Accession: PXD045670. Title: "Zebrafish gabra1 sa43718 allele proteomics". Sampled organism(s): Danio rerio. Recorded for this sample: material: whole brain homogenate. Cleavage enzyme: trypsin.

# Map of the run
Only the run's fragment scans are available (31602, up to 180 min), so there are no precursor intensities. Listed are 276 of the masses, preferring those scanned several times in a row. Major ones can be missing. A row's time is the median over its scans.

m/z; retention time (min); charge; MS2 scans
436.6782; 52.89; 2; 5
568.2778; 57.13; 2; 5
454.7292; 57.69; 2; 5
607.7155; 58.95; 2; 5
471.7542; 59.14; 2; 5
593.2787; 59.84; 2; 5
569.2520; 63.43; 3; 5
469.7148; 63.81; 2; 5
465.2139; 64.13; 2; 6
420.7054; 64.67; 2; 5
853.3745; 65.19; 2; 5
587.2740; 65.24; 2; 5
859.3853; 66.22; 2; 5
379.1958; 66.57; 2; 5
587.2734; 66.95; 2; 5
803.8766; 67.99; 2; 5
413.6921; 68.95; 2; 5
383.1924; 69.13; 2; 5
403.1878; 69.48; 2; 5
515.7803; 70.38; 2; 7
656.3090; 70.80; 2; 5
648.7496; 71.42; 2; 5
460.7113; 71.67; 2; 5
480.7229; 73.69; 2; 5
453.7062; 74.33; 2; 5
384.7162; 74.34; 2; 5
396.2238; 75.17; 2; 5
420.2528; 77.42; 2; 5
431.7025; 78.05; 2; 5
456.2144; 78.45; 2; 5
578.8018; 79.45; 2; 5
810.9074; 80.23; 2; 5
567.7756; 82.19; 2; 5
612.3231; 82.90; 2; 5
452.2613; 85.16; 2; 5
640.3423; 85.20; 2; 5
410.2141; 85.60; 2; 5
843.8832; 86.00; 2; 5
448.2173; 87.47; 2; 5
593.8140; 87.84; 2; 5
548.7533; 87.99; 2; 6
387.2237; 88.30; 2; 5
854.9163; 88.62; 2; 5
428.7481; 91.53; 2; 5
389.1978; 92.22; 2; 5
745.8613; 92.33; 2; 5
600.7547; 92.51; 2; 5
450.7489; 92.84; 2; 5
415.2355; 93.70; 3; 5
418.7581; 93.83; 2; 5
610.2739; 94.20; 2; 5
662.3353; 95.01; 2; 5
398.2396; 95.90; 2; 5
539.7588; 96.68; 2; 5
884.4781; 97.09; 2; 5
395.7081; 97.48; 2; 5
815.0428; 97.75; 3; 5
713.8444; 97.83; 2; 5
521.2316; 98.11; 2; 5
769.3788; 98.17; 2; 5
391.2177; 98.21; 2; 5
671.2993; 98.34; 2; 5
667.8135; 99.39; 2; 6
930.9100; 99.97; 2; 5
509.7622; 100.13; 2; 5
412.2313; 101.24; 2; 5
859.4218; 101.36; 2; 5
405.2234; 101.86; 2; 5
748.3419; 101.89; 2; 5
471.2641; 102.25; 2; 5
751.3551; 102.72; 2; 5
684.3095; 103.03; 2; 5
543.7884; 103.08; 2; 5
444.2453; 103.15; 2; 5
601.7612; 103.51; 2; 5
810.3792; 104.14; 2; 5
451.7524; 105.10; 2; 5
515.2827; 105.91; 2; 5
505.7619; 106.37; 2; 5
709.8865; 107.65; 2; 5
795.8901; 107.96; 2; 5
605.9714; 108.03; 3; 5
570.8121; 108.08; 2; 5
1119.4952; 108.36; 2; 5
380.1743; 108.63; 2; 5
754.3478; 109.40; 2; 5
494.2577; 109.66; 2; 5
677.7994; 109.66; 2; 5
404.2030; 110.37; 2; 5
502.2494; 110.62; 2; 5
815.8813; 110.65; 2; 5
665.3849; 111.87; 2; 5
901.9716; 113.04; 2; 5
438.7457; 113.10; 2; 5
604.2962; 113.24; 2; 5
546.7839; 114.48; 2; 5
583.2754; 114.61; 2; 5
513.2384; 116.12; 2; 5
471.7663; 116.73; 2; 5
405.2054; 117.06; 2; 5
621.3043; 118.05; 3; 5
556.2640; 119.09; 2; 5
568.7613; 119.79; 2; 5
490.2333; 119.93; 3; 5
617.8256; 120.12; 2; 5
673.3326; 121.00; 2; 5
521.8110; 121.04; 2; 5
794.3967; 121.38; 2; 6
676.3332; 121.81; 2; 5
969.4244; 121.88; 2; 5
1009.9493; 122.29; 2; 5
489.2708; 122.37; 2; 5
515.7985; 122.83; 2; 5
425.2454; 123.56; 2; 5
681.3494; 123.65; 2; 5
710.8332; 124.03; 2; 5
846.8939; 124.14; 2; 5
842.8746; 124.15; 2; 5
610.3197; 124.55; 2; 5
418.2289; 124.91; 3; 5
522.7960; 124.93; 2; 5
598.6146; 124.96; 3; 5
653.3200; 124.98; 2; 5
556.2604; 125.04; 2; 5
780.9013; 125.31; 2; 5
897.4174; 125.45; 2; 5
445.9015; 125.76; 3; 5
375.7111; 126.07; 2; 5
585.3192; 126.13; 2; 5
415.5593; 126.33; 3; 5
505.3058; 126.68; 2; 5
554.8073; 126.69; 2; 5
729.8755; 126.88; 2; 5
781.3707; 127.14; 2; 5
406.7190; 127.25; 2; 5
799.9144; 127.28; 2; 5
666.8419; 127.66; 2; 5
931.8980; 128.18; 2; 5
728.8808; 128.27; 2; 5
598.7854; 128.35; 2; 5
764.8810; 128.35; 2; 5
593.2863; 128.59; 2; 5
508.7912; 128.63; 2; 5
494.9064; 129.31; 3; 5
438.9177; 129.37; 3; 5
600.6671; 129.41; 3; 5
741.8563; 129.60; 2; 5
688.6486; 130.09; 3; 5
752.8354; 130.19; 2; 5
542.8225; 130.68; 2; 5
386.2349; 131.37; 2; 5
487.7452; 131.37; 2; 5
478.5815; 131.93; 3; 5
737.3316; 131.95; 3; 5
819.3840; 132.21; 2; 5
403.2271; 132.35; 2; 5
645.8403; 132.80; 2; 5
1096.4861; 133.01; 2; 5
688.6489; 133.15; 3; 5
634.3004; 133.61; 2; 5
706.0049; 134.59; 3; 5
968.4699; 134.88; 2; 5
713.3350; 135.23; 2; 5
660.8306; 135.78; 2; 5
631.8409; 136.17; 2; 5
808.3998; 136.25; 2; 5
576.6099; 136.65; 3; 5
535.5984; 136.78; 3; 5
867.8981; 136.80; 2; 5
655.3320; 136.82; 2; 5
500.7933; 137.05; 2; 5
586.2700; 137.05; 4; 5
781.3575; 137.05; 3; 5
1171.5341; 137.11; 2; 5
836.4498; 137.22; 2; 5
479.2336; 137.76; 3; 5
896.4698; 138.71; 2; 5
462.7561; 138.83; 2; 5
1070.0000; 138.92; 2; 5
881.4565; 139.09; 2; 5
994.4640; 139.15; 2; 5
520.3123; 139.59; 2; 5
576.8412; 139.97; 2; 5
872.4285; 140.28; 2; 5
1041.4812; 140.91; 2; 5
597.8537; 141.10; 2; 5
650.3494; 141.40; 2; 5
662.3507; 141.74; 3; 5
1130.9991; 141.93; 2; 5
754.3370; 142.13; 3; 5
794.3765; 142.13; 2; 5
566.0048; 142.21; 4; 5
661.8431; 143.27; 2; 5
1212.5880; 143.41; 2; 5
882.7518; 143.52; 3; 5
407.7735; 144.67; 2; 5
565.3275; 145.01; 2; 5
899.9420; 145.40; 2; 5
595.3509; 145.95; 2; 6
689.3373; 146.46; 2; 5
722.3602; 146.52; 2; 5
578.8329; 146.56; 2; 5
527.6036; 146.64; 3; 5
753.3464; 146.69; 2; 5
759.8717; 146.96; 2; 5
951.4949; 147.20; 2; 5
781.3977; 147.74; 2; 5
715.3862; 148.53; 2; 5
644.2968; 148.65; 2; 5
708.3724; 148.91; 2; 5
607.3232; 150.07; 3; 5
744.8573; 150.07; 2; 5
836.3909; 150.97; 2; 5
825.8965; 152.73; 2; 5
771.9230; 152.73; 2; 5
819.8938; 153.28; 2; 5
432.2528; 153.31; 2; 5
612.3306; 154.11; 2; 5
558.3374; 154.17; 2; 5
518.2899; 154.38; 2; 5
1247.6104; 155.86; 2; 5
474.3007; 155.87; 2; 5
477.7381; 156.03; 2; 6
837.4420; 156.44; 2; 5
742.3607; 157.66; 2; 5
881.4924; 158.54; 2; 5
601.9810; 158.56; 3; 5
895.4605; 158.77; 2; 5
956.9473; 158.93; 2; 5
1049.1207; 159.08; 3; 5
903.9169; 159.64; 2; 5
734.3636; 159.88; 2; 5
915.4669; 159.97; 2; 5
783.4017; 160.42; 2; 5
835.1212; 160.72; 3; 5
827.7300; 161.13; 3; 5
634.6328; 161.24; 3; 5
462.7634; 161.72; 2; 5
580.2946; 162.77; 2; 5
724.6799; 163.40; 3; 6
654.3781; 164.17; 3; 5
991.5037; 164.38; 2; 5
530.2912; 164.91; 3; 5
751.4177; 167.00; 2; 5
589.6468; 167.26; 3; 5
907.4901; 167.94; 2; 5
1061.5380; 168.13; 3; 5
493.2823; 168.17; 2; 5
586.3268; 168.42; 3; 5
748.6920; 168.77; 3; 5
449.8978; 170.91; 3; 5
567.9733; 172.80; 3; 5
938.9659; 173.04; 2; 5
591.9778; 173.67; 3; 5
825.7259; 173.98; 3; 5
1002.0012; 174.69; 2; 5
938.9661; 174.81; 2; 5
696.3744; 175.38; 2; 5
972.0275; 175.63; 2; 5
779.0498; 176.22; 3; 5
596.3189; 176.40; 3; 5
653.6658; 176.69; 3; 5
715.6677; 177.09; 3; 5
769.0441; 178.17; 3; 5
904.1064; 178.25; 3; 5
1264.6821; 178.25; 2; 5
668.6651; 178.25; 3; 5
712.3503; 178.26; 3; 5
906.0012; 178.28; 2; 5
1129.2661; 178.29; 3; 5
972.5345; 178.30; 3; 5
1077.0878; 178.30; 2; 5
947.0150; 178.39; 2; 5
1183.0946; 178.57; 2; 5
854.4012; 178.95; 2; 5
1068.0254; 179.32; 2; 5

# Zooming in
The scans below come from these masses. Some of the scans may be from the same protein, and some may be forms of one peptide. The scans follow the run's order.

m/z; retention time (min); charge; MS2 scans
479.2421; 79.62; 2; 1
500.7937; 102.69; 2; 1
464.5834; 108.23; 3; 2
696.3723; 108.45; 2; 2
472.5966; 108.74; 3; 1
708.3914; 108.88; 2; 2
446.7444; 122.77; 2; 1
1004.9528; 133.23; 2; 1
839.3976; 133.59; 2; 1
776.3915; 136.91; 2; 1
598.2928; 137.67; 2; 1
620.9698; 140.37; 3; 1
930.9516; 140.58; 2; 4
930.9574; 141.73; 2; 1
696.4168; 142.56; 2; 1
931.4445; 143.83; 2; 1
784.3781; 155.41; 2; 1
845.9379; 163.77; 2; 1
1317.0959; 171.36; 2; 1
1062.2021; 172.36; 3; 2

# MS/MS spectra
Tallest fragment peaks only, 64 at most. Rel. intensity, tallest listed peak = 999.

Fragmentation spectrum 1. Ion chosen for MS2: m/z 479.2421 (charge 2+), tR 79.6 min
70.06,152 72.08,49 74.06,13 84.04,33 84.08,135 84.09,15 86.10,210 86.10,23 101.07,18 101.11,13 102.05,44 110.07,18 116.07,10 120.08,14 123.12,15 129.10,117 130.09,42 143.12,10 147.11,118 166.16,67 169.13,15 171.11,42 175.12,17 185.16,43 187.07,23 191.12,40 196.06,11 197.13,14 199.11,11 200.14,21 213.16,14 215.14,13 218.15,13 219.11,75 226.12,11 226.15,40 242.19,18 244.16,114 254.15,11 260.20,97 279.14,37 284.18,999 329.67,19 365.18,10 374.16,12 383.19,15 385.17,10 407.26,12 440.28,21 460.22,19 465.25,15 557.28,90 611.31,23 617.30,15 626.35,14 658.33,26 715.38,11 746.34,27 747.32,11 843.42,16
Suggested sequence: EGLTPGGGGGR
Conf.: fair
From: DnaJ heat shock protein family (Hsp40) member B6a (dnajb6a, Q6DHR2), if the peptide is right
Fragment annotation: {"175.12": "y1", "460.22": "y6", "557.28": "y7", "279.14": "y7²⁺", "658.33": "y8", "329.67": "y8²⁺", "187.07": "b2", "383.19": "b4-H2O", "102.05": "a1", "70.06": "Imm-P", "74.06": "Imm-T", "84.04": "Imm-E-H2O", "86.10": "Imm-L/I"}

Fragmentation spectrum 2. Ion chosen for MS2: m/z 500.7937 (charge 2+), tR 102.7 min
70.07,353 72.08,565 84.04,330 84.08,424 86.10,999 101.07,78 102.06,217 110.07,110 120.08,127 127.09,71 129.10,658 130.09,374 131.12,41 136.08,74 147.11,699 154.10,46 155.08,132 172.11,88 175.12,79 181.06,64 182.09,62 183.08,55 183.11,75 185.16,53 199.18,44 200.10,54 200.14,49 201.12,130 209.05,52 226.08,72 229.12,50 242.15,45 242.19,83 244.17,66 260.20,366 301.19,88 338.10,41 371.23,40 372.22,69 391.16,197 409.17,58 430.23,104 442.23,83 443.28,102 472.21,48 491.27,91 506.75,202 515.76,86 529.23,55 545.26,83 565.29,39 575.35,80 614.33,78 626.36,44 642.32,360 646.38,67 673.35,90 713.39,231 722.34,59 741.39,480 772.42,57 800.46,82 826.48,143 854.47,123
Suggested sequence: DRAEGLVLK
Conf.: firm
From: Actin-related protein 2/3 complex subunit 5 (arpc5a, Q803M7)
Fragment annotation: {"147.11": "y1", "260.20": "y2", "443.28": "y8²⁺", "472.21": "b4", "529.23": "b5", "642.32": "b6", "741.39": "b7", "854.47": "b8", "129.10": "y1-H2O", "130.09": "y1-NH3", "242.19": "y2-H2O", "614.33": "a6", "713.39": "a7", "826.48": "a8", "72.08": "Imm-V", "84.04": "Imm-E-H2O", "84.08": "Imm-K-NH3", "86.10": "Imm-L/I", "102.06": "Imm-E"}

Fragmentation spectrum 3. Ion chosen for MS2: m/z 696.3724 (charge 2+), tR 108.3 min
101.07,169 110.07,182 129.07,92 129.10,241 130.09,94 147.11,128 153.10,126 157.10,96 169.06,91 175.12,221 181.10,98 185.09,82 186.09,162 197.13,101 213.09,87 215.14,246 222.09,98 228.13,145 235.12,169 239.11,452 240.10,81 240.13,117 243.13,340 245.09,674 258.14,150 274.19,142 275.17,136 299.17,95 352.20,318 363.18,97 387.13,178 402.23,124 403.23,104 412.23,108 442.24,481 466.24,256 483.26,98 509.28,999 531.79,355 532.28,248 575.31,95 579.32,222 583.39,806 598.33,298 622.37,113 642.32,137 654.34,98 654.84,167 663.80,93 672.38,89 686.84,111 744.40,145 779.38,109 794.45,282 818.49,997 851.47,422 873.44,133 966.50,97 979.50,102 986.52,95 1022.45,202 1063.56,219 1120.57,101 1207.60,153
Suggested sequence: IESPM[Oxidation]PVIPHQK
Conf.: firm
From: LIM domain-binding protein 3a isoform X5 (ldb3a, A0AC58H287)
Fragment annotation: {"147.11": "y1", "275.17": "y2", "412.23": "y3", "509.28": "y4", "622.37": "y5", "818.49": "y7", "483.26": "y8²⁺", "531.79": "y9²⁺", "575.31": "y10²⁺", "243.13": "b2", "129.10": "y1-H2O", "130.09": "y1-NH3", "258.14": "y2-NH3", "215.14": "a2", "363.18": "internal-PHQ", "672.38": "internal-PVIPHQ", "101.07": "Imm-Q", "110.07": "Imm-H"}

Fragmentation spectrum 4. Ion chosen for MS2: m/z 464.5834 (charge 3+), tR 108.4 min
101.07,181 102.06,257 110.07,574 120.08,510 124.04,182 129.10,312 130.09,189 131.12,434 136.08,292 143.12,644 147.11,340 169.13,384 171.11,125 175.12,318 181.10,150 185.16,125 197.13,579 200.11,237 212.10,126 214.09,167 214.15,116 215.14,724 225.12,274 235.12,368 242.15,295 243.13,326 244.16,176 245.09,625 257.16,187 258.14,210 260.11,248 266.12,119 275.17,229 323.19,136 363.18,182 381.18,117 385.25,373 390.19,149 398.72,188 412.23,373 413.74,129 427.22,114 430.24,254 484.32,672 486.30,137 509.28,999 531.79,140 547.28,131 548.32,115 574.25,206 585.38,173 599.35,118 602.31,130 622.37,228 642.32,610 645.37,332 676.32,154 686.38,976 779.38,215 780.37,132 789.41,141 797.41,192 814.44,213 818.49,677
Same neutral mass as scan 3, at another charge and at about the same time. The peaks in common include that scan's b2, y1, y2, y3, y4, y5, y7 and y9²⁺.
Suggested sequence: IESPM[Oxidation]PVIPHQK
Conf.: firm
From: LIM domain-binding protein 3a isoform X5 (ldb3a, A0AC58H287)
Fragment annotation: {"147.11": "y1", "275.17": "y2", "412.23": "y3", "509.28": "y4", "622.37": "y5", "818.49": "y7", "531.79": "y9²⁺", "243.13": "b2", "427.22": "b4", "574.25": "b5", "129.10": "y1-H2O", "130.09": "y1-NH3", "257.16": "y2-H2O", "258.14": "y2-NH3", "225.12": "b2-H2O", "215.14": "a2", "363.18": "internal-PHQ", "101.07": "Imm-Q", "102.06": "Imm-E", "110.07": "Imm-H"}

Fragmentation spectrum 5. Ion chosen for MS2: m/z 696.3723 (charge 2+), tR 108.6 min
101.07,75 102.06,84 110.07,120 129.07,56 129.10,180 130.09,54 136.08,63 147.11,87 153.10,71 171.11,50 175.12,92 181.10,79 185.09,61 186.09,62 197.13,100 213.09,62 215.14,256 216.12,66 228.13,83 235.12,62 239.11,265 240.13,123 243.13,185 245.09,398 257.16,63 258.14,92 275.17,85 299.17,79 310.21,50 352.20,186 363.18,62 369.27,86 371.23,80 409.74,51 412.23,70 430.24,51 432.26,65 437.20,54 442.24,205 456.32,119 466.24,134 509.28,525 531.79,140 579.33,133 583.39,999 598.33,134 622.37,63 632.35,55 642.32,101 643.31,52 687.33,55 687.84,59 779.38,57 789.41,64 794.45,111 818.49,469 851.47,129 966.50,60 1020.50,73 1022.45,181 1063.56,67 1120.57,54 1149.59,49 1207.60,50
The same precursor as scan 3 and at about the same time. Shared peaks include that scan's b2, y1, y2, y3, y4, y5, y7 and y9²⁺.
Suggested sequence: IESPM[Oxidation]PVIPHQK
Conf.: firm
From: LIM domain-binding protein 3a isoform X5 (ldb3a, A0AC58H287)
Fragment annotation: {"147.11": "y1", "275.17": "y2", "412.23": "y3", "509.28": "y4", "622.37": "y5", "818.49": "y7", "409.74": "y7²⁺", "531.79": "y9²⁺", "1149.59": "y10", "243.13": "b2", "129.10": "y1-H2O", "130.09": "y1-NH3", "257.16": "y2-H2O", "258.14": "y2-NH3", "215.14": "a2", "310.21": "internal-PVI", "363.18": "internal-PHQ", "101.07": "Imm-Q", "102.06": "Imm-E", "110.07": "Imm-H"}

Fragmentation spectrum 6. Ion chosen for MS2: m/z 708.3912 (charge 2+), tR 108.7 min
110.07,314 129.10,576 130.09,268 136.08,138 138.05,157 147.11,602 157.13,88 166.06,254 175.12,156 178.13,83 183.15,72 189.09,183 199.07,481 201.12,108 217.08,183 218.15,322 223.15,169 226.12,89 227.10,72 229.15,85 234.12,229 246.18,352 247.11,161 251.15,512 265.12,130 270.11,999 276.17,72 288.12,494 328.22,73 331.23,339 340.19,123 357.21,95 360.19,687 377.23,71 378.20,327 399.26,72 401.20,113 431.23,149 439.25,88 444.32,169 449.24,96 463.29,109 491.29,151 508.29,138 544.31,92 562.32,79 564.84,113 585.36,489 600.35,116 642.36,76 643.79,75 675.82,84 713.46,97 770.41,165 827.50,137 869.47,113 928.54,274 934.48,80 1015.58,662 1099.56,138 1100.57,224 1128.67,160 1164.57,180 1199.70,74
Suggested sequence: DTALSTNKPIEVK
Conf.: firm
From: LIM domain-binding protein 3a isoform X5 (ldb3a, A0AC58H287)
Fragment annotation: {"147.11": "y1", "246.18": "y2", "585.36": "y5", "713.46": "y6", "827.50": "y7", "928.54": "y8", "1015.58": "y9", "508.29": "y9²⁺", "1128.67": "y10", "564.84": "y10²⁺", "1199.70": "y11", "600.35": "y11²⁺", "217.08": "b2", "288.12": "b3", "401.20": "b4", "129.10": "y1-H2O", "130.09": "y1-NH3", "229.15": "y2-NH3", "357.21": "y3-H2O", "199.07": "b2-H2O", "270.11": "b3-H2O", "189.09": "a2", "201.12": "internal-LS", "340.19": "internal-PIE", "439.25": "internal-PIEV"}

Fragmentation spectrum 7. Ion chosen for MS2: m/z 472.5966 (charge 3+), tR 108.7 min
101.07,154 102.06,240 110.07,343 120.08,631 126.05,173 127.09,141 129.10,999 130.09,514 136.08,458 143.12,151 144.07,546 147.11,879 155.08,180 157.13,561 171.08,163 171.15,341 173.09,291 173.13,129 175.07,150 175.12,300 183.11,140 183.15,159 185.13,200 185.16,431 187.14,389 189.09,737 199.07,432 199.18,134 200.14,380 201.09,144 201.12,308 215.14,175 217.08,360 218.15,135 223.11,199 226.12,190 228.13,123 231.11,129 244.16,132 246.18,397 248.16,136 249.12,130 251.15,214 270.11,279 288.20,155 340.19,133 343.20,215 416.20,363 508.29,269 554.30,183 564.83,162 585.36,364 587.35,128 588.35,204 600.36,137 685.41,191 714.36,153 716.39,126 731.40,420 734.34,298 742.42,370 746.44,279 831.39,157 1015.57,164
Same neutral mass as scan 6, in a different charge state and at about the same time. Shared peaks include scan 6's b2, y1, y2, y5, y9, y9²⁺, y10²⁺ and y11²⁺.
Suggested sequence: DTALSTNKPIEVK
Conf.: firm
From: LIM domain-binding protein 3a isoform X5 (ldb3a, A0AC58H287)
Fragment annotation: {"147.11": "y1", "246.18": "y2", "585.36": "y5", "1015.57": "y9", "508.29": "y9²⁺", "564.83": "y10²⁺", "600.36": "y11²⁺", "217.08": "b2", "129.10": "y1-H2O", "130.09": "y1-NH3", "199.07": "b2-H2O", "270.11": "b3-H2O", "189.09": "a2", "340.19": "internal-PIE", "102.06": "Imm-E"}

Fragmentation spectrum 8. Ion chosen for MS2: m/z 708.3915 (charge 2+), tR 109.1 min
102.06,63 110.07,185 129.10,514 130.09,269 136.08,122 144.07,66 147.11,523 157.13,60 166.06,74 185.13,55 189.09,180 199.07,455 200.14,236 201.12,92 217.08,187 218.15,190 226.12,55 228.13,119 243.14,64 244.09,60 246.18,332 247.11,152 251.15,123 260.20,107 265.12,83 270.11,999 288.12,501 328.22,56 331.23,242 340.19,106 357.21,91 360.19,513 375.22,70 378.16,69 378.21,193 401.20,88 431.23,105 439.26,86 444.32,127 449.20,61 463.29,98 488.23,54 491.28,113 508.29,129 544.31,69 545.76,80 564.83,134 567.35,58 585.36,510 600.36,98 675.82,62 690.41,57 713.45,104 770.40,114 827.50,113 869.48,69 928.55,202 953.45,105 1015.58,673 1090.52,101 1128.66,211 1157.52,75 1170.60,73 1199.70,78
Same neutral mass as scan 7, in a different charge state and at about the same time. Shared peaks include that scan's b2, y1, y2, y5, y9, y9²⁺, y10²⁺ and y11²⁺.
Suggested sequence: DTALSTNKPIEVK
Conf.: firm
From: LIM domain-binding protein 3a isoform X5 (ldb3a, A0AC58H287)
Fragment annotation: {"147.11": "y1", "246.18": "y2", "375.22": "y3", "585.36": "y5", "713.45": "y6", "827.50": "y7", "928.55": "y8", "1015.58": "y9", "508.29": "y9²⁺", "1128.66": "y10", "564.83": "y10²⁺", "1199.70": "y11", "600.36": "y11²⁺", "217.08": "b2", "288.12": "b3", "401.20": "b4", "488.23": "b5", "1170.60": "b11", "129.10": "y1-H2O", "130.09": "y1-NH3", "357.21": "y3-H2O", "567.35": "y5-H2O", "199.07": "b2-H2O", "270.11": "b3-H2O", "189.09": "a2", "157.13": "internal-AL-CO", "185.13": "internal-AL", "201.12": "internal-LS", "243.14": "internal-NK", "340.19": "internal-PIE", "439.26": "internal-PIEV", "102.06": "Imm-E"}

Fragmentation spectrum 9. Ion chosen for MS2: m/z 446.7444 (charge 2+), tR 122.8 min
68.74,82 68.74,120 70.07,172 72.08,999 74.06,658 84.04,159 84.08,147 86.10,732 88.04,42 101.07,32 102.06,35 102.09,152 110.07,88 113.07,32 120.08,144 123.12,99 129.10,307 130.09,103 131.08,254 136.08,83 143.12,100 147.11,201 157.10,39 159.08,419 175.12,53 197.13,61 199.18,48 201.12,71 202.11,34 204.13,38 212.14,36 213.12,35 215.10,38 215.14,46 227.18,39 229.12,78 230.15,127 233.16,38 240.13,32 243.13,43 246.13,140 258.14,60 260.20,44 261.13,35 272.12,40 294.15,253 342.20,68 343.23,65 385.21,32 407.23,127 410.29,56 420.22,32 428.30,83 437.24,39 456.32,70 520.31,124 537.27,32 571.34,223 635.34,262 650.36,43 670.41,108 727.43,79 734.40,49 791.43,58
Suggested sequence: TGVDLLM[Oxidation]K
Conf.: firm
From: Actin-related protein 2/3 complex subunit 5 (arpc5a, Q803M7)
Fragment annotation: {"147.11": "y1", "294.15": "y2", "407.23": "y3", "520.31": "y4", "635.34": "y5", "734.40": "y6", "791.43": "y7", "159.08": "b2", "258.14": "b3", "129.10": "y1-H2O", "130.09": "y1-NH3", "343.23": "y3-CH4SO", "456.32": "y4-CH4SO", "571.34": "y5-CH4SO", "670.41": "y6-CH4SO", "727.43": "y7-CH4SO", "240.13": "b3-H2O", "74.06": "a1", "131.08": "a2", "230.15": "a3", "157.10": "internal-GV", "199.18": "internal-LL-CO", "201.12": "internal-DL-CO", "215.10": "internal-VD", "227.18": "internal-LL", "229.12": "internal-DL", "261.13": "internal-LM[Oxidation]", "272.12": "internal-GVD", "342.20": "internal-DLL", "385.21": "internal-GVDL", "72.08": "Imm-V", "84.08": "Imm-K-NH3", "86.10": "Imm-L/I", "88.04": "Imm-D"}

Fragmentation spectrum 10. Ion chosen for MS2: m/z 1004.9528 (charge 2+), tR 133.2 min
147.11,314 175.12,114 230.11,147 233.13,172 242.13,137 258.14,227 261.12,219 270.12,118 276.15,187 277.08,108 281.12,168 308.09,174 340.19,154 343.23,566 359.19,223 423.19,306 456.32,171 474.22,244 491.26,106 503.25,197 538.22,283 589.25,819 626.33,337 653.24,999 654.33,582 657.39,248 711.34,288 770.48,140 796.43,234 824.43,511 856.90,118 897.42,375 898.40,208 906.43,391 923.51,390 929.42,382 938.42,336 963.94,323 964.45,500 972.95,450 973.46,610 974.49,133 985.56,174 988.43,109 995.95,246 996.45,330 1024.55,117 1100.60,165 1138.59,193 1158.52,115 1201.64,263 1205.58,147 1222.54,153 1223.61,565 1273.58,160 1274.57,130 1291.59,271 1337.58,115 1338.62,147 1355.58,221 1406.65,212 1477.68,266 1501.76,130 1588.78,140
Suggested sequence: GSEM[Oxidation]SGNETDSQLSNLPVK
Conf.: good
From: LIM domain-binding protein 3a isoform X5 (ldb3a, A0AC58H287)
Fragment annotation: {"147.11": "y1", "343.23": "y3", "456.32": "y4", "657.39": "y6", "770.48": "y7", "985.56": "y9", "1100.60": "y10", "1201.64": "y11", "1501.76": "y14", "1588.78": "y15", "995.95": "p-H2O²⁺", "996.45": "p-NH3²⁺"}

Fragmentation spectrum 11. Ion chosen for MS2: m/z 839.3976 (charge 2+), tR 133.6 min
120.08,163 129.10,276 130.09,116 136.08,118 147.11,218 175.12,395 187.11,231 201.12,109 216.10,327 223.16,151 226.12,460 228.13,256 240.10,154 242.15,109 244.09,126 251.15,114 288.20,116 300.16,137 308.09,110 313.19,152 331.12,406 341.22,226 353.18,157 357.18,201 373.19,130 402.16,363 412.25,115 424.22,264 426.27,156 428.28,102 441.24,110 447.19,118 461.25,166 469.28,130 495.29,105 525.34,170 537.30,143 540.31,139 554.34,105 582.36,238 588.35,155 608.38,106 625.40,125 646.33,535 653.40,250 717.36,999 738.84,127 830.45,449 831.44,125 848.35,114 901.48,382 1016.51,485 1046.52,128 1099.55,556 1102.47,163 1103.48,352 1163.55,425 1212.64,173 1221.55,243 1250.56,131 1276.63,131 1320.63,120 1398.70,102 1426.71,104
Suggested sequence: SQDAIM[Oxidation]DAIAGQSQAR
Conf.: firm
From: LIM domain-binding protein 3a isoform X5 (ldb3a, A0AC58H287)
Fragment annotation: {"175.12": "y1", "461.25": "y4", "646.33": "y6", "717.36": "y7", "830.45": "y8", "901.48": "y9", "1016.51": "y10", "1163.55": "y11", "1276.63": "y12", "216.10": "b2", "331.12": "b3", "402.16": "b4", "848.35": "b8", "1099.55": "y11-CH4SO", "1398.70": "y14-CH4SO", "242.15": "internal-IAG", "300.16": "internal-DAI", "313.19": "internal-AIAG", "447.19": "internal-DAIM[Oxidation]"}

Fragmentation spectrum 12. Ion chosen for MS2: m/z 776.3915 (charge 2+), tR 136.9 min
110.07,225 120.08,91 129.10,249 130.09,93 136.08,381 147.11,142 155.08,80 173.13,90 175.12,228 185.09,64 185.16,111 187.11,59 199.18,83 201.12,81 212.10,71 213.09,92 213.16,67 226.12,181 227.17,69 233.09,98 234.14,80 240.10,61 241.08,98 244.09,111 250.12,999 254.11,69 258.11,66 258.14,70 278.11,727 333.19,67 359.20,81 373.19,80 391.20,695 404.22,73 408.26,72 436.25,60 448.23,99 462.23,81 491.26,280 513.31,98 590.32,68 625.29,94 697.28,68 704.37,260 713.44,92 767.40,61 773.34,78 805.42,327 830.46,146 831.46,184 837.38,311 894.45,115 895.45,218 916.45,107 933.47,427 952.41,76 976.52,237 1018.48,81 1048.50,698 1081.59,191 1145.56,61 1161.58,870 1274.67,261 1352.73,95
Suggested sequence: NYILDQTNVSASAR
Conf.: firm
From: Heterogeneous nuclear ribonucleoprotein U isoform X1 (hnrnpua, E7F3J2)
Fragment annotation: {"175.12": "y1", "333.19": "y3", "404.22": "y4", "491.26": "y5", "590.32": "y6", "704.37": "y7", "805.42": "y8", "933.47": "y9", "1048.50": "y10", "1161.58": "y11", "1274.67": "y12", "278.11": "b2", "391.20": "b3", "916.45": "y9-NH3", "373.19": "b3-H2O", "250.12": "a2", "187.11": "internal-VS", "199.18": "internal-IL-CO", "227.17": "internal-IL", "244.09": "internal-DQ", "258.14": "internal-VSA", "136.08": "Imm-Y"}

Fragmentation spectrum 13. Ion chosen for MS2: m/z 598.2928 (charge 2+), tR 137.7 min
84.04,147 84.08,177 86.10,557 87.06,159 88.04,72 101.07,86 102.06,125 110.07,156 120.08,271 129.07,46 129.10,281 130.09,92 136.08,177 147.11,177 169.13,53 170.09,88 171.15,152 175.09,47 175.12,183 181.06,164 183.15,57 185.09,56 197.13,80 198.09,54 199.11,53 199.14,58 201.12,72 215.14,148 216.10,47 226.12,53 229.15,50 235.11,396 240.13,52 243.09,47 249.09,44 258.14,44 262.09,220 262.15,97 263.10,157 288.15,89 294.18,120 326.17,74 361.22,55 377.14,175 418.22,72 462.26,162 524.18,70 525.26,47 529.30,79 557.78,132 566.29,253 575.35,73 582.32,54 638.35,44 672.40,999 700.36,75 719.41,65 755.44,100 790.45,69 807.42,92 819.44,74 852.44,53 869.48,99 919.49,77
Suggested sequence: DFNM[Oxidation]PLTVSR
Conf.: firm
From: LIM domain-binding protein 3a isoform X5 (ldb3a, A0AC58H287)
Fragment annotation: {"175.12": "y1", "262.15": "y2", "361.22": "y3", "462.26": "y4", "575.35": "y5", "672.40": "y6", "819.44": "y7", "263.10": "b2", "377.14": "b3", "524.18": "b4", "755.44": "y7-CH4SO", "869.48": "y8-CH4SO", "88.04": "a1", "235.11": "a2", "566.29": "p-CH4SO²⁺", "197.13": "internal-LT-H2O", "201.12": "internal-TV", "215.14": "internal-LT", "262.09": "internal-NM[Oxidation]", "288.15": "internal-TVS", "86.10": "Imm-L/I", "87.06": "Imm-N", "120.08": "Imm-F"}

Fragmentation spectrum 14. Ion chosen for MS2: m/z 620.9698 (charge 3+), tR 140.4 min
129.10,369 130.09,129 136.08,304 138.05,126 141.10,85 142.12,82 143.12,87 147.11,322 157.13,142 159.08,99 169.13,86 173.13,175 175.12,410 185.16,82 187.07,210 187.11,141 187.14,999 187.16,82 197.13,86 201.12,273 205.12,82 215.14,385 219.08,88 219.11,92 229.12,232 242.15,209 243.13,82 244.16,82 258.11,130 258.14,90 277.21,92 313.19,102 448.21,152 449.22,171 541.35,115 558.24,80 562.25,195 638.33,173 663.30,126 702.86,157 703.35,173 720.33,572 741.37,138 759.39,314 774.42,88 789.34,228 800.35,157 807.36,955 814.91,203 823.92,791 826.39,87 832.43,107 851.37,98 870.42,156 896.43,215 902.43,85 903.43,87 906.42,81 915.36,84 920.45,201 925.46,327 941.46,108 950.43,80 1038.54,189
Suggested sequence: LQAALDEEALSGTNGSER
Conf.: firm
From: Heterogeneous nuclear ribonucleoprotein U isoform X1 (hnrnpua, E7F3J2)
Fragment annotation: {"175.12": "y1", "448.21": "y4", "562.25": "y5", "663.30": "y6", "720.33": "y7", "807.36": "y8", "920.45": "y9", "242.15": "b2", "313.19": "b3", "741.37": "b7", "870.42": "b8", "941.46": "b9", "789.34": "y8-H2O", "902.43": "y9-H2O", "258.14": "internal-LSG"}

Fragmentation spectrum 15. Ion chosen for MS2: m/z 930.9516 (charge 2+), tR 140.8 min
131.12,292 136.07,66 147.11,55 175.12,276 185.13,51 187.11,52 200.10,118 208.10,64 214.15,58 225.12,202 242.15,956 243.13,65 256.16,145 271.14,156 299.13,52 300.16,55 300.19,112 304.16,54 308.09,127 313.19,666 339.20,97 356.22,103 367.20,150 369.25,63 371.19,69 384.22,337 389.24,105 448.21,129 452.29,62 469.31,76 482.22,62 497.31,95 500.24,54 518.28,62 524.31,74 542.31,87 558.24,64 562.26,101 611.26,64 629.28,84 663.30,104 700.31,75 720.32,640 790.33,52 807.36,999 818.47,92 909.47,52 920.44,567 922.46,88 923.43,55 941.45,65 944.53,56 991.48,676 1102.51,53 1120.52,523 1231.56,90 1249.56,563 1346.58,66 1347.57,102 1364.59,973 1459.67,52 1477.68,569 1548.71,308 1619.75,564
The same neutral mass as scan 14, at another charge and at about the same time. Shared peaks include scan 14's b9, y1, y4, y5, y6, y7, y8 and y9.
Suggested sequence: LQAALDEEALSGTNGSER
Conf.: firm
From: Heterogeneous nuclear ribonucleoprotein U isoform X1 (hnrnpua, E7F3J2)
Fragment annotation: {"175.12": "y1", "304.16": "y2", "448.21": "y4", "562.26": "y5", "663.30": "y6", "720.32": "y7", "807.36": "y8", "920.44": "y9", "991.48": "y10", "1120.52": "y11", "1249.56": "y12", "1364.59": "y13", "1477.68": "y14", "1548.71": "y15", "1619.75": "y16", "242.15": "b2", "313.19": "b3", "384.22": "b4", "497.31": "b5", "941.45": "b9", "790.33": "y8-NH3", "1102.51": "y11-H2O", "1231.56": "y12-H2O", "1346.58": "y13-H2O", "1459.67": "y14-H2O", "225.12": "b2-NH3", "367.20": "b4-NH3", "214.15": "a2", "469.31": "a5", "185.13": "internal-AL", "200.10": "internal-QA", "256.16": "internal-AAL", "271.14": "internal-QAA", "300.16": "internal-ALD", "371.19": "internal-AALD", "1347.57": "y13-H2O iso1"}

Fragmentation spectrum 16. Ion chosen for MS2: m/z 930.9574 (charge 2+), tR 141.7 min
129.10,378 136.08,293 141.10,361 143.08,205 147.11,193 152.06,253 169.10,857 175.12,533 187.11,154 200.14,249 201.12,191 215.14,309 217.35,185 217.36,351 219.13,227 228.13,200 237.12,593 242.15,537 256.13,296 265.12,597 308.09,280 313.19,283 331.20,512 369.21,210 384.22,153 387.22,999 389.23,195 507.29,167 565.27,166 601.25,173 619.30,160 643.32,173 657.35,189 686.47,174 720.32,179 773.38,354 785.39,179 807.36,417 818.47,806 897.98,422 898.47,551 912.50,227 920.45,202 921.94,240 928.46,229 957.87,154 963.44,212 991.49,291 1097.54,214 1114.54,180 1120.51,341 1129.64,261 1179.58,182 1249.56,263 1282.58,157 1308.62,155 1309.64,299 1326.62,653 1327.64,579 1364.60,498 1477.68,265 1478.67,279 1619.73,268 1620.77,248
Same precursor as scan 15. Shared peaks include scan 15's y8, y9, y10, y11, y12, y13, y14 and y16.
Suggested sequence: LQAALDEEALSGTNGSER
Conf.: good
From: Heterogeneous nuclear ribonucleoprotein U isoform X1 (hnrnpua, E7F3J2)
Fragment annotation: {"175.12": "y1", "720.32": "y7", "807.36": "y8", "920.45": "y9", "991.49": "y10", "1120.51": "y11", "1249.56": "y12", "1364.60": "y13", "1477.68": "y14", "1619.73": "y16", "242.15": "b2", "313.19": "b3", "384.22": "b4", "921.94": "p-H2O²⁺"}

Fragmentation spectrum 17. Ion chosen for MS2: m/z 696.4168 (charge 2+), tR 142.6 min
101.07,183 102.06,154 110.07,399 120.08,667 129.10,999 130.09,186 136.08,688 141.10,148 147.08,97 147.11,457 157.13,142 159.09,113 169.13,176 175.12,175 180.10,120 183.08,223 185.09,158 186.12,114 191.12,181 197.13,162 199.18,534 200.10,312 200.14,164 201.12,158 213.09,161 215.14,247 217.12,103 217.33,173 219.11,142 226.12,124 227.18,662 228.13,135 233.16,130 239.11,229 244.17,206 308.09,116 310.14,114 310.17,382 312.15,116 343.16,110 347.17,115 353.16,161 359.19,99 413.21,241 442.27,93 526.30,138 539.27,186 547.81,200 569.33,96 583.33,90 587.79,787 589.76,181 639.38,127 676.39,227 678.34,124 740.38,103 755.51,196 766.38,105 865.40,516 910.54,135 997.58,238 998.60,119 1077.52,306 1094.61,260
Suggested sequence: LLAPSSALIIHEK
Conf.: firm
From: Phosphatidylinositol transfer protein alpha isoform (pitpnaa, Q803U3)
Fragment annotation: {"147.11": "y1", "413.21": "y3", "526.30": "y4", "639.38": "y5", "910.54": "y8", "997.58": "y9", "1094.61": "y10", "547.81": "y10²⁺", "583.33": "y11²⁺", "227.18": "b2", "569.33": "b6", "129.10": "y1-H2O", "130.09": "y1-NH3", "199.18": "a2", "343.16": "internal-APSS", "359.19": "internal-SSAL", "102.06": "Imm-E", "110.07": "Imm-H"}

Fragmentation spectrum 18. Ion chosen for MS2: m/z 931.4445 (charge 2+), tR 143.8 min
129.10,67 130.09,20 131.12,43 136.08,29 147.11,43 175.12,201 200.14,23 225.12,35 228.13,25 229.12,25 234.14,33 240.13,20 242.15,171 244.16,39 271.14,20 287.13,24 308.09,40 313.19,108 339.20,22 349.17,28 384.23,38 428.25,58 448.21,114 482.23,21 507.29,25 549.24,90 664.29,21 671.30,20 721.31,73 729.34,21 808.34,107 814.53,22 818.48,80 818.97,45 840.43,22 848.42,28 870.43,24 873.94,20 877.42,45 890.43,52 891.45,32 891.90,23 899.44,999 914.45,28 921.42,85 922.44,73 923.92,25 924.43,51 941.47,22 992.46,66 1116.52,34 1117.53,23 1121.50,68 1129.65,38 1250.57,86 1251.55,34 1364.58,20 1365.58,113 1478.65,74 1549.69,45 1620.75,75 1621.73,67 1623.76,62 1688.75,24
Compared with scan 16, the neutral mass is about 0.97 Da heavier. The peaks in common include scan 16's b2, b3, b4 and y1. Shifted by that mass: that scan's y7 to 721.31, y8 to 808.34, y9 to 921.42, y10 to 992.46, y11 to 1121.50.
Suggested sequence: LQAALDEEALSGTN[Deamidated]GSER
Conf.: firm
From: Heterogeneous nuclear ribonucleoprotein U isoform X1 (hnrnpua, E7F3J2)
Fragment annotation: {"175.12": "y1", "448.21": "y4", "664.29": "y6", "721.31": "y7", "808.34": "y8", "921.42": "y9", "992.46": "y10", "1121.50": "y11", "1250.57": "y12", "1365.58": "y13", "1478.65": "y14", "1549.69": "y15", "1620.75": "y16", "242.15": "b2", "313.19": "b3", "384.23": "b4", "870.43": "b8", "941.47": "b9", "287.13": "y2-NH3", "225.12": "b2-NH3", "924.43": "b9-NH3", "922.44": "p-H2O²⁺", "229.12": "internal-LD", "271.14": "internal-QAA"}

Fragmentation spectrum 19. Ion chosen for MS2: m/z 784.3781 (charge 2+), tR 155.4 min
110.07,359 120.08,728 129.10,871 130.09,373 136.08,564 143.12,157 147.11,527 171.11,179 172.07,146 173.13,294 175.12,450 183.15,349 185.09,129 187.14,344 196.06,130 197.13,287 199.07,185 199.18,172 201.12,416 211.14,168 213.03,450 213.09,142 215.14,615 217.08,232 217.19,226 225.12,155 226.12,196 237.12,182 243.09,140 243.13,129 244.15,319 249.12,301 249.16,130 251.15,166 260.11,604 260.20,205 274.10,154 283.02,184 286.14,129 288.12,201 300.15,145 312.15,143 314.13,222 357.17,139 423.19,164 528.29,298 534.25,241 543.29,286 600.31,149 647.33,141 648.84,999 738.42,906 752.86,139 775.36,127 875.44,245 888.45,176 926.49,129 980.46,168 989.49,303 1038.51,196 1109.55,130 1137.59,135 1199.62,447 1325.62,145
Suggested sequence: ELSEAYEVLSDANK
Conf.: firm
From: DnaJ heat shock protein family (Hsp40) member B6a (dnajb6a, Q6DHR2)
Fragment annotation: {"147.11": "y1", "534.25": "y5", "647.33": "y6", "875.44": "y8", "1038.51": "y9", "1109.55": "y10", "1325.62": "y12", "243.13": "b2", "129.10": "y1-H2O", "130.09": "y1-NH3", "225.12": "b2-H2O", "312.15": "b3-H2O", "215.14": "a2", "274.10": "internal-SDA", "288.12": "internal-SEA", "136.08": "Imm-Y"}

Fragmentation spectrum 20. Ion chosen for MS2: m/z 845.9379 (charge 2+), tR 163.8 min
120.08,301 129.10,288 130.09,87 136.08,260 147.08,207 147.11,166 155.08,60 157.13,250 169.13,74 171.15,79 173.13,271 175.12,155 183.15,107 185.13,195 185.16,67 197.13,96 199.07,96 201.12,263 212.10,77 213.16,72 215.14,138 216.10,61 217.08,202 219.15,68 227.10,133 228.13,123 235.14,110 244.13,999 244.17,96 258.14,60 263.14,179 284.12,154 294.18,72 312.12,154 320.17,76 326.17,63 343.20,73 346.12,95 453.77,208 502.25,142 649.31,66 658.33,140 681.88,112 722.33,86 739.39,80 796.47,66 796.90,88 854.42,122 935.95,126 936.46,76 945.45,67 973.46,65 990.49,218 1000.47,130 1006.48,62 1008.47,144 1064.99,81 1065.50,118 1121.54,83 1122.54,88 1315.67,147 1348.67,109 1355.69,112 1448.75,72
Suggested sequence: NWHNGLSAQILNVPQ
Conf.: good
From: LIM domain-binding protein 3a isoform X5 (ldb3a, A0AC58H287)
Fragment annotation: {"147.08": "y1", "244.13": "y2", "343.20": "y3", "722.33": "b6", "1008.47": "b9", "1121.54": "b10", "1348.67": "b12", "227.10": "y2-NH3", "326.17": "y3-NH3", "258.14": "internal-GLS", "1122.54": "b10 iso1"}

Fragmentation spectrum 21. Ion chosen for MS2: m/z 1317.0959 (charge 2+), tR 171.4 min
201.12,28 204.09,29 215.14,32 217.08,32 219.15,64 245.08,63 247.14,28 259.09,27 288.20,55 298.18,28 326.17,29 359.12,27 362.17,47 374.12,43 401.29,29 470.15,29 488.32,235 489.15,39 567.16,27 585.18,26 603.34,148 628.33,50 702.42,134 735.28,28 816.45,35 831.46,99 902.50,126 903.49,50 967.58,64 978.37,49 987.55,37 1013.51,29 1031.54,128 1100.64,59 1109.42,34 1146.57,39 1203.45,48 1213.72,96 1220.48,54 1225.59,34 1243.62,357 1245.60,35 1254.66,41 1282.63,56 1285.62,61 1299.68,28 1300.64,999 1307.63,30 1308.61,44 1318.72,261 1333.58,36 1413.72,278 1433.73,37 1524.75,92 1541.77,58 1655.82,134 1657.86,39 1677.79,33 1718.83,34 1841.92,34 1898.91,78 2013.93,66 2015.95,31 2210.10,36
Suggested sequence: FVDEEDGGENQLGPDEAEVDSLIR
Conf.: firm
From: Actin-related protein 2/3 complex subunit 5 (arpc5a, Q803M7)
Fragment annotation: {"288.20": "y2", "401.29": "y3", "488.32": "y4", "603.34": "y5", "702.42": "y6", "831.46": "y7", "902.50": "y8", "1031.54": "y9", "1146.57": "y10", "1243.62": "y11", "1300.64": "y12", "1413.72": "y13", "1541.77": "y14", "1655.82": "y15", "1898.91": "y18", "2013.93": "y19", "247.14": "b2", "362.17": "b3", "735.28": "b6", "978.37": "b9", "1220.48": "b11", "1013.51": "y9-H2O", "1225.59": "y11-H2O", "1282.63": "y12-H2O", "1524.75": "y14-NH3", "1203.45": "b11-NH3", "219.15": "a2", "201.12": "internal-SL", "217.08": "internal-DE-CO", "245.08": "internal-DE", "359.12": "internal-EDGG", "374.12": "internal-DEE", "489.15": "internal-DEED"}

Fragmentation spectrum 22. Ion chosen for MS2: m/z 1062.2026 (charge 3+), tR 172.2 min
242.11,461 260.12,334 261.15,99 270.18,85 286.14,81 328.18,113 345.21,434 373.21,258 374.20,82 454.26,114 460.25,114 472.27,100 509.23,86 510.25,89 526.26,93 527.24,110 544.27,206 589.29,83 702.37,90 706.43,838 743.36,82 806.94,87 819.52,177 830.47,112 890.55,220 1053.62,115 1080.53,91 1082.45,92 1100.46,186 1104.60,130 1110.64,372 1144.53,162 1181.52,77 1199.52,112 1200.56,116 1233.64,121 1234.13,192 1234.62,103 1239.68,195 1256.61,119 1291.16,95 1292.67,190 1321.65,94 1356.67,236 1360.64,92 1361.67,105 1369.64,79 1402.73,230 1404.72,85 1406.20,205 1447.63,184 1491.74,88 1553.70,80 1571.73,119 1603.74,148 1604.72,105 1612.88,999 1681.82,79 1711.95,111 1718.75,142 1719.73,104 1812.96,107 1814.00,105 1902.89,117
Suggested sequence: AASSNLIQGDIIVAIDGVSTDGM[Oxidation]THLEAQNK
Conf.: good
From: LIM domain-binding protein 3a isoform X5 (ldb3a, A0AC58H287)
Fragment annotation: {"261.15": "y2", "460.25": "y4", "589.29": "y5", "702.37": "y6", "1144.53": "y10", "1360.64": "y12", "1447.63": "y13", "1603.74": "y15", "1718.75": "y16", "1902.89": "y18", "544.27": "b6", "1080.53": "y10-CH4SO", "526.26": "b6-H2O", "527.24": "b6-NH3"}
Probably co-isolated: TTGIVMDSGDGVTHTVPIYEGYALPHAILR (3+), giving b3 260.12, b4 373.21, y6 706.43, y7 819.52, y8 890.55, y10 1110.64, y11 1239.68, y12 1402.73, b16 1571.73, y14 1612.88, y15 1711.95

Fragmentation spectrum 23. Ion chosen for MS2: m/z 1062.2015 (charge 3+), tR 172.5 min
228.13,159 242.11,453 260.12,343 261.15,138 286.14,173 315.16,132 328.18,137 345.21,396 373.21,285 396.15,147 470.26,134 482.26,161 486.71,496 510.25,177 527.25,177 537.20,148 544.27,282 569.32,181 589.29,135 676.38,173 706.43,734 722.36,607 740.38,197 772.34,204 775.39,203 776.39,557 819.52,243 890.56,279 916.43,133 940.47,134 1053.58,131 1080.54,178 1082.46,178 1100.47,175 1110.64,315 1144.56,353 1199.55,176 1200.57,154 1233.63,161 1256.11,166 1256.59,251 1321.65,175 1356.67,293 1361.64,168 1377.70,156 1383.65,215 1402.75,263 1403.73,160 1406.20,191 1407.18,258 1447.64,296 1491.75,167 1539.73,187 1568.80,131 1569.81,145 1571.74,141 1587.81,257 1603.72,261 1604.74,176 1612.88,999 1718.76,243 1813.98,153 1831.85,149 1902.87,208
Same precursor as scan 22 and at about the same time. Recurring here: scan 22's b6, y2, y5, y10, y13, y15, y16 and y18.
Suggested sequence: AASSNLIQGDIIVAIDGVSTDGM[Oxidation]THLEAQNK
Conf.: good
From: LIM domain-binding protein 3a isoform X5 (ldb3a, A0AC58H287)
Fragment annotation: {"261.15": "y2", "589.29": "y5", "1144.56": "y10", "1447.64": "y13", "1603.72": "y15", "1718.76": "y16", "1831.85": "y17", "916.43": "y17²⁺", "1902.87": "y18", "1200.57": "y23²⁺", "1377.70": "y26²⁺", "544.27": "b6", "1080.54": "y10-CH4SO", "1383.65": "y13-CH4SO", "1539.73": "y15-CH4SO", "1256.11": "y24-NH3²⁺", "527.25": "b6-NH3"}
Probably co-isolated: TTGIVMDSGDGVTHTVPIYEGYALPHAILR (3+), giving b3 260.12, b4 373.21, y6 706.43, y7 819.52, y10 1110.64, y12 1402.75, b16 1571.74, y14 1612.88

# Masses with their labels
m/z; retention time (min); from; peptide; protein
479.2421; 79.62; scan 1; EGLTPGGGGGR (uncertain); dnajb6a, if the peptide is right
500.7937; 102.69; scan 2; DRAEGLVLK; arpc5a
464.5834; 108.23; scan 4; IESPM[Oxidation]PVIPHQK; ldb3a
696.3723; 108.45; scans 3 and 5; IESPM[Oxidation]PVIPHQK; ldb3a
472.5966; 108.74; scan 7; DTALSTNKPIEVK; ldb3a
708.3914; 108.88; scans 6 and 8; DTALSTNKPIEVK; ldb3a
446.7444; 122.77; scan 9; TGVDLLM[Oxidation]K; arpc5a
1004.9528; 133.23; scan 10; GSEM[Oxidation]SGNETDSQLSNLPVK; ldb3a
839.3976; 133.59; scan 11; SQDAIM[Oxidation]DAIAGQSQAR; ldb3a
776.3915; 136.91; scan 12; NYILDQTNVSASAR; hnrnpua
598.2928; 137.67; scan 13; DFNM[Oxidation]PLTVSR; ldb3a
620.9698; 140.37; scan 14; LQAALDEEALSGTNGSER; hnrnpua
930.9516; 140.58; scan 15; LQAALDEEALSGTNGSER; hnrnpua
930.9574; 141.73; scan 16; LQAALDEEALSGTNGSER; hnrnpua
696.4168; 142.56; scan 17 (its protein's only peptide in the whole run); LLAPSSALIIHEK; pitpnaa (rests on one peptide)
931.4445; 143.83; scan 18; LQAALDEEALSGTN[Deamidated]GSER; hnrnpua
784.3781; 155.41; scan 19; ELSEAYEVLSDANK; dnajb6a
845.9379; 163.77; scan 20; NWHNGLSAQILNVPQ; ldb3a
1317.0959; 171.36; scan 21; FVDEEDGGENQLGPDEAEVDSLIR; arpc5a
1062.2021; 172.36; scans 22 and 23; AASSNLIQGDIIVAIDGVSTDGM[Oxidation]THLEAQNK; ldb3a

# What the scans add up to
- Scans 2, 9 and 21: 3 peptides of Actin-related protein 2/3 complex subunit 5 (arpc5a, Q803M7). These scans cover residues 23-46, 72-80 and 100-107 of its 150 residues.
- Scans 3, 4, 5, 6, 7, 8, 10, 11, 13, 20, 22 and 23: 7 peptides of LIM domain-binding protein 3a isoform X5 (ldb3a, A0AC58H287). These scans cover residues 23-32, 39-69, 97-108, 130-142, 163-197 and 277-291 of its 291 residues.
- Scans 12, 14, 15, 16 and 18: 2 peptides of Heterogeneous nuclear ribonucleoprotein U isoform X1 (hnrnpua, E7F3J2). These scans cover residues 36-53 and 485-498 of its 760 residues.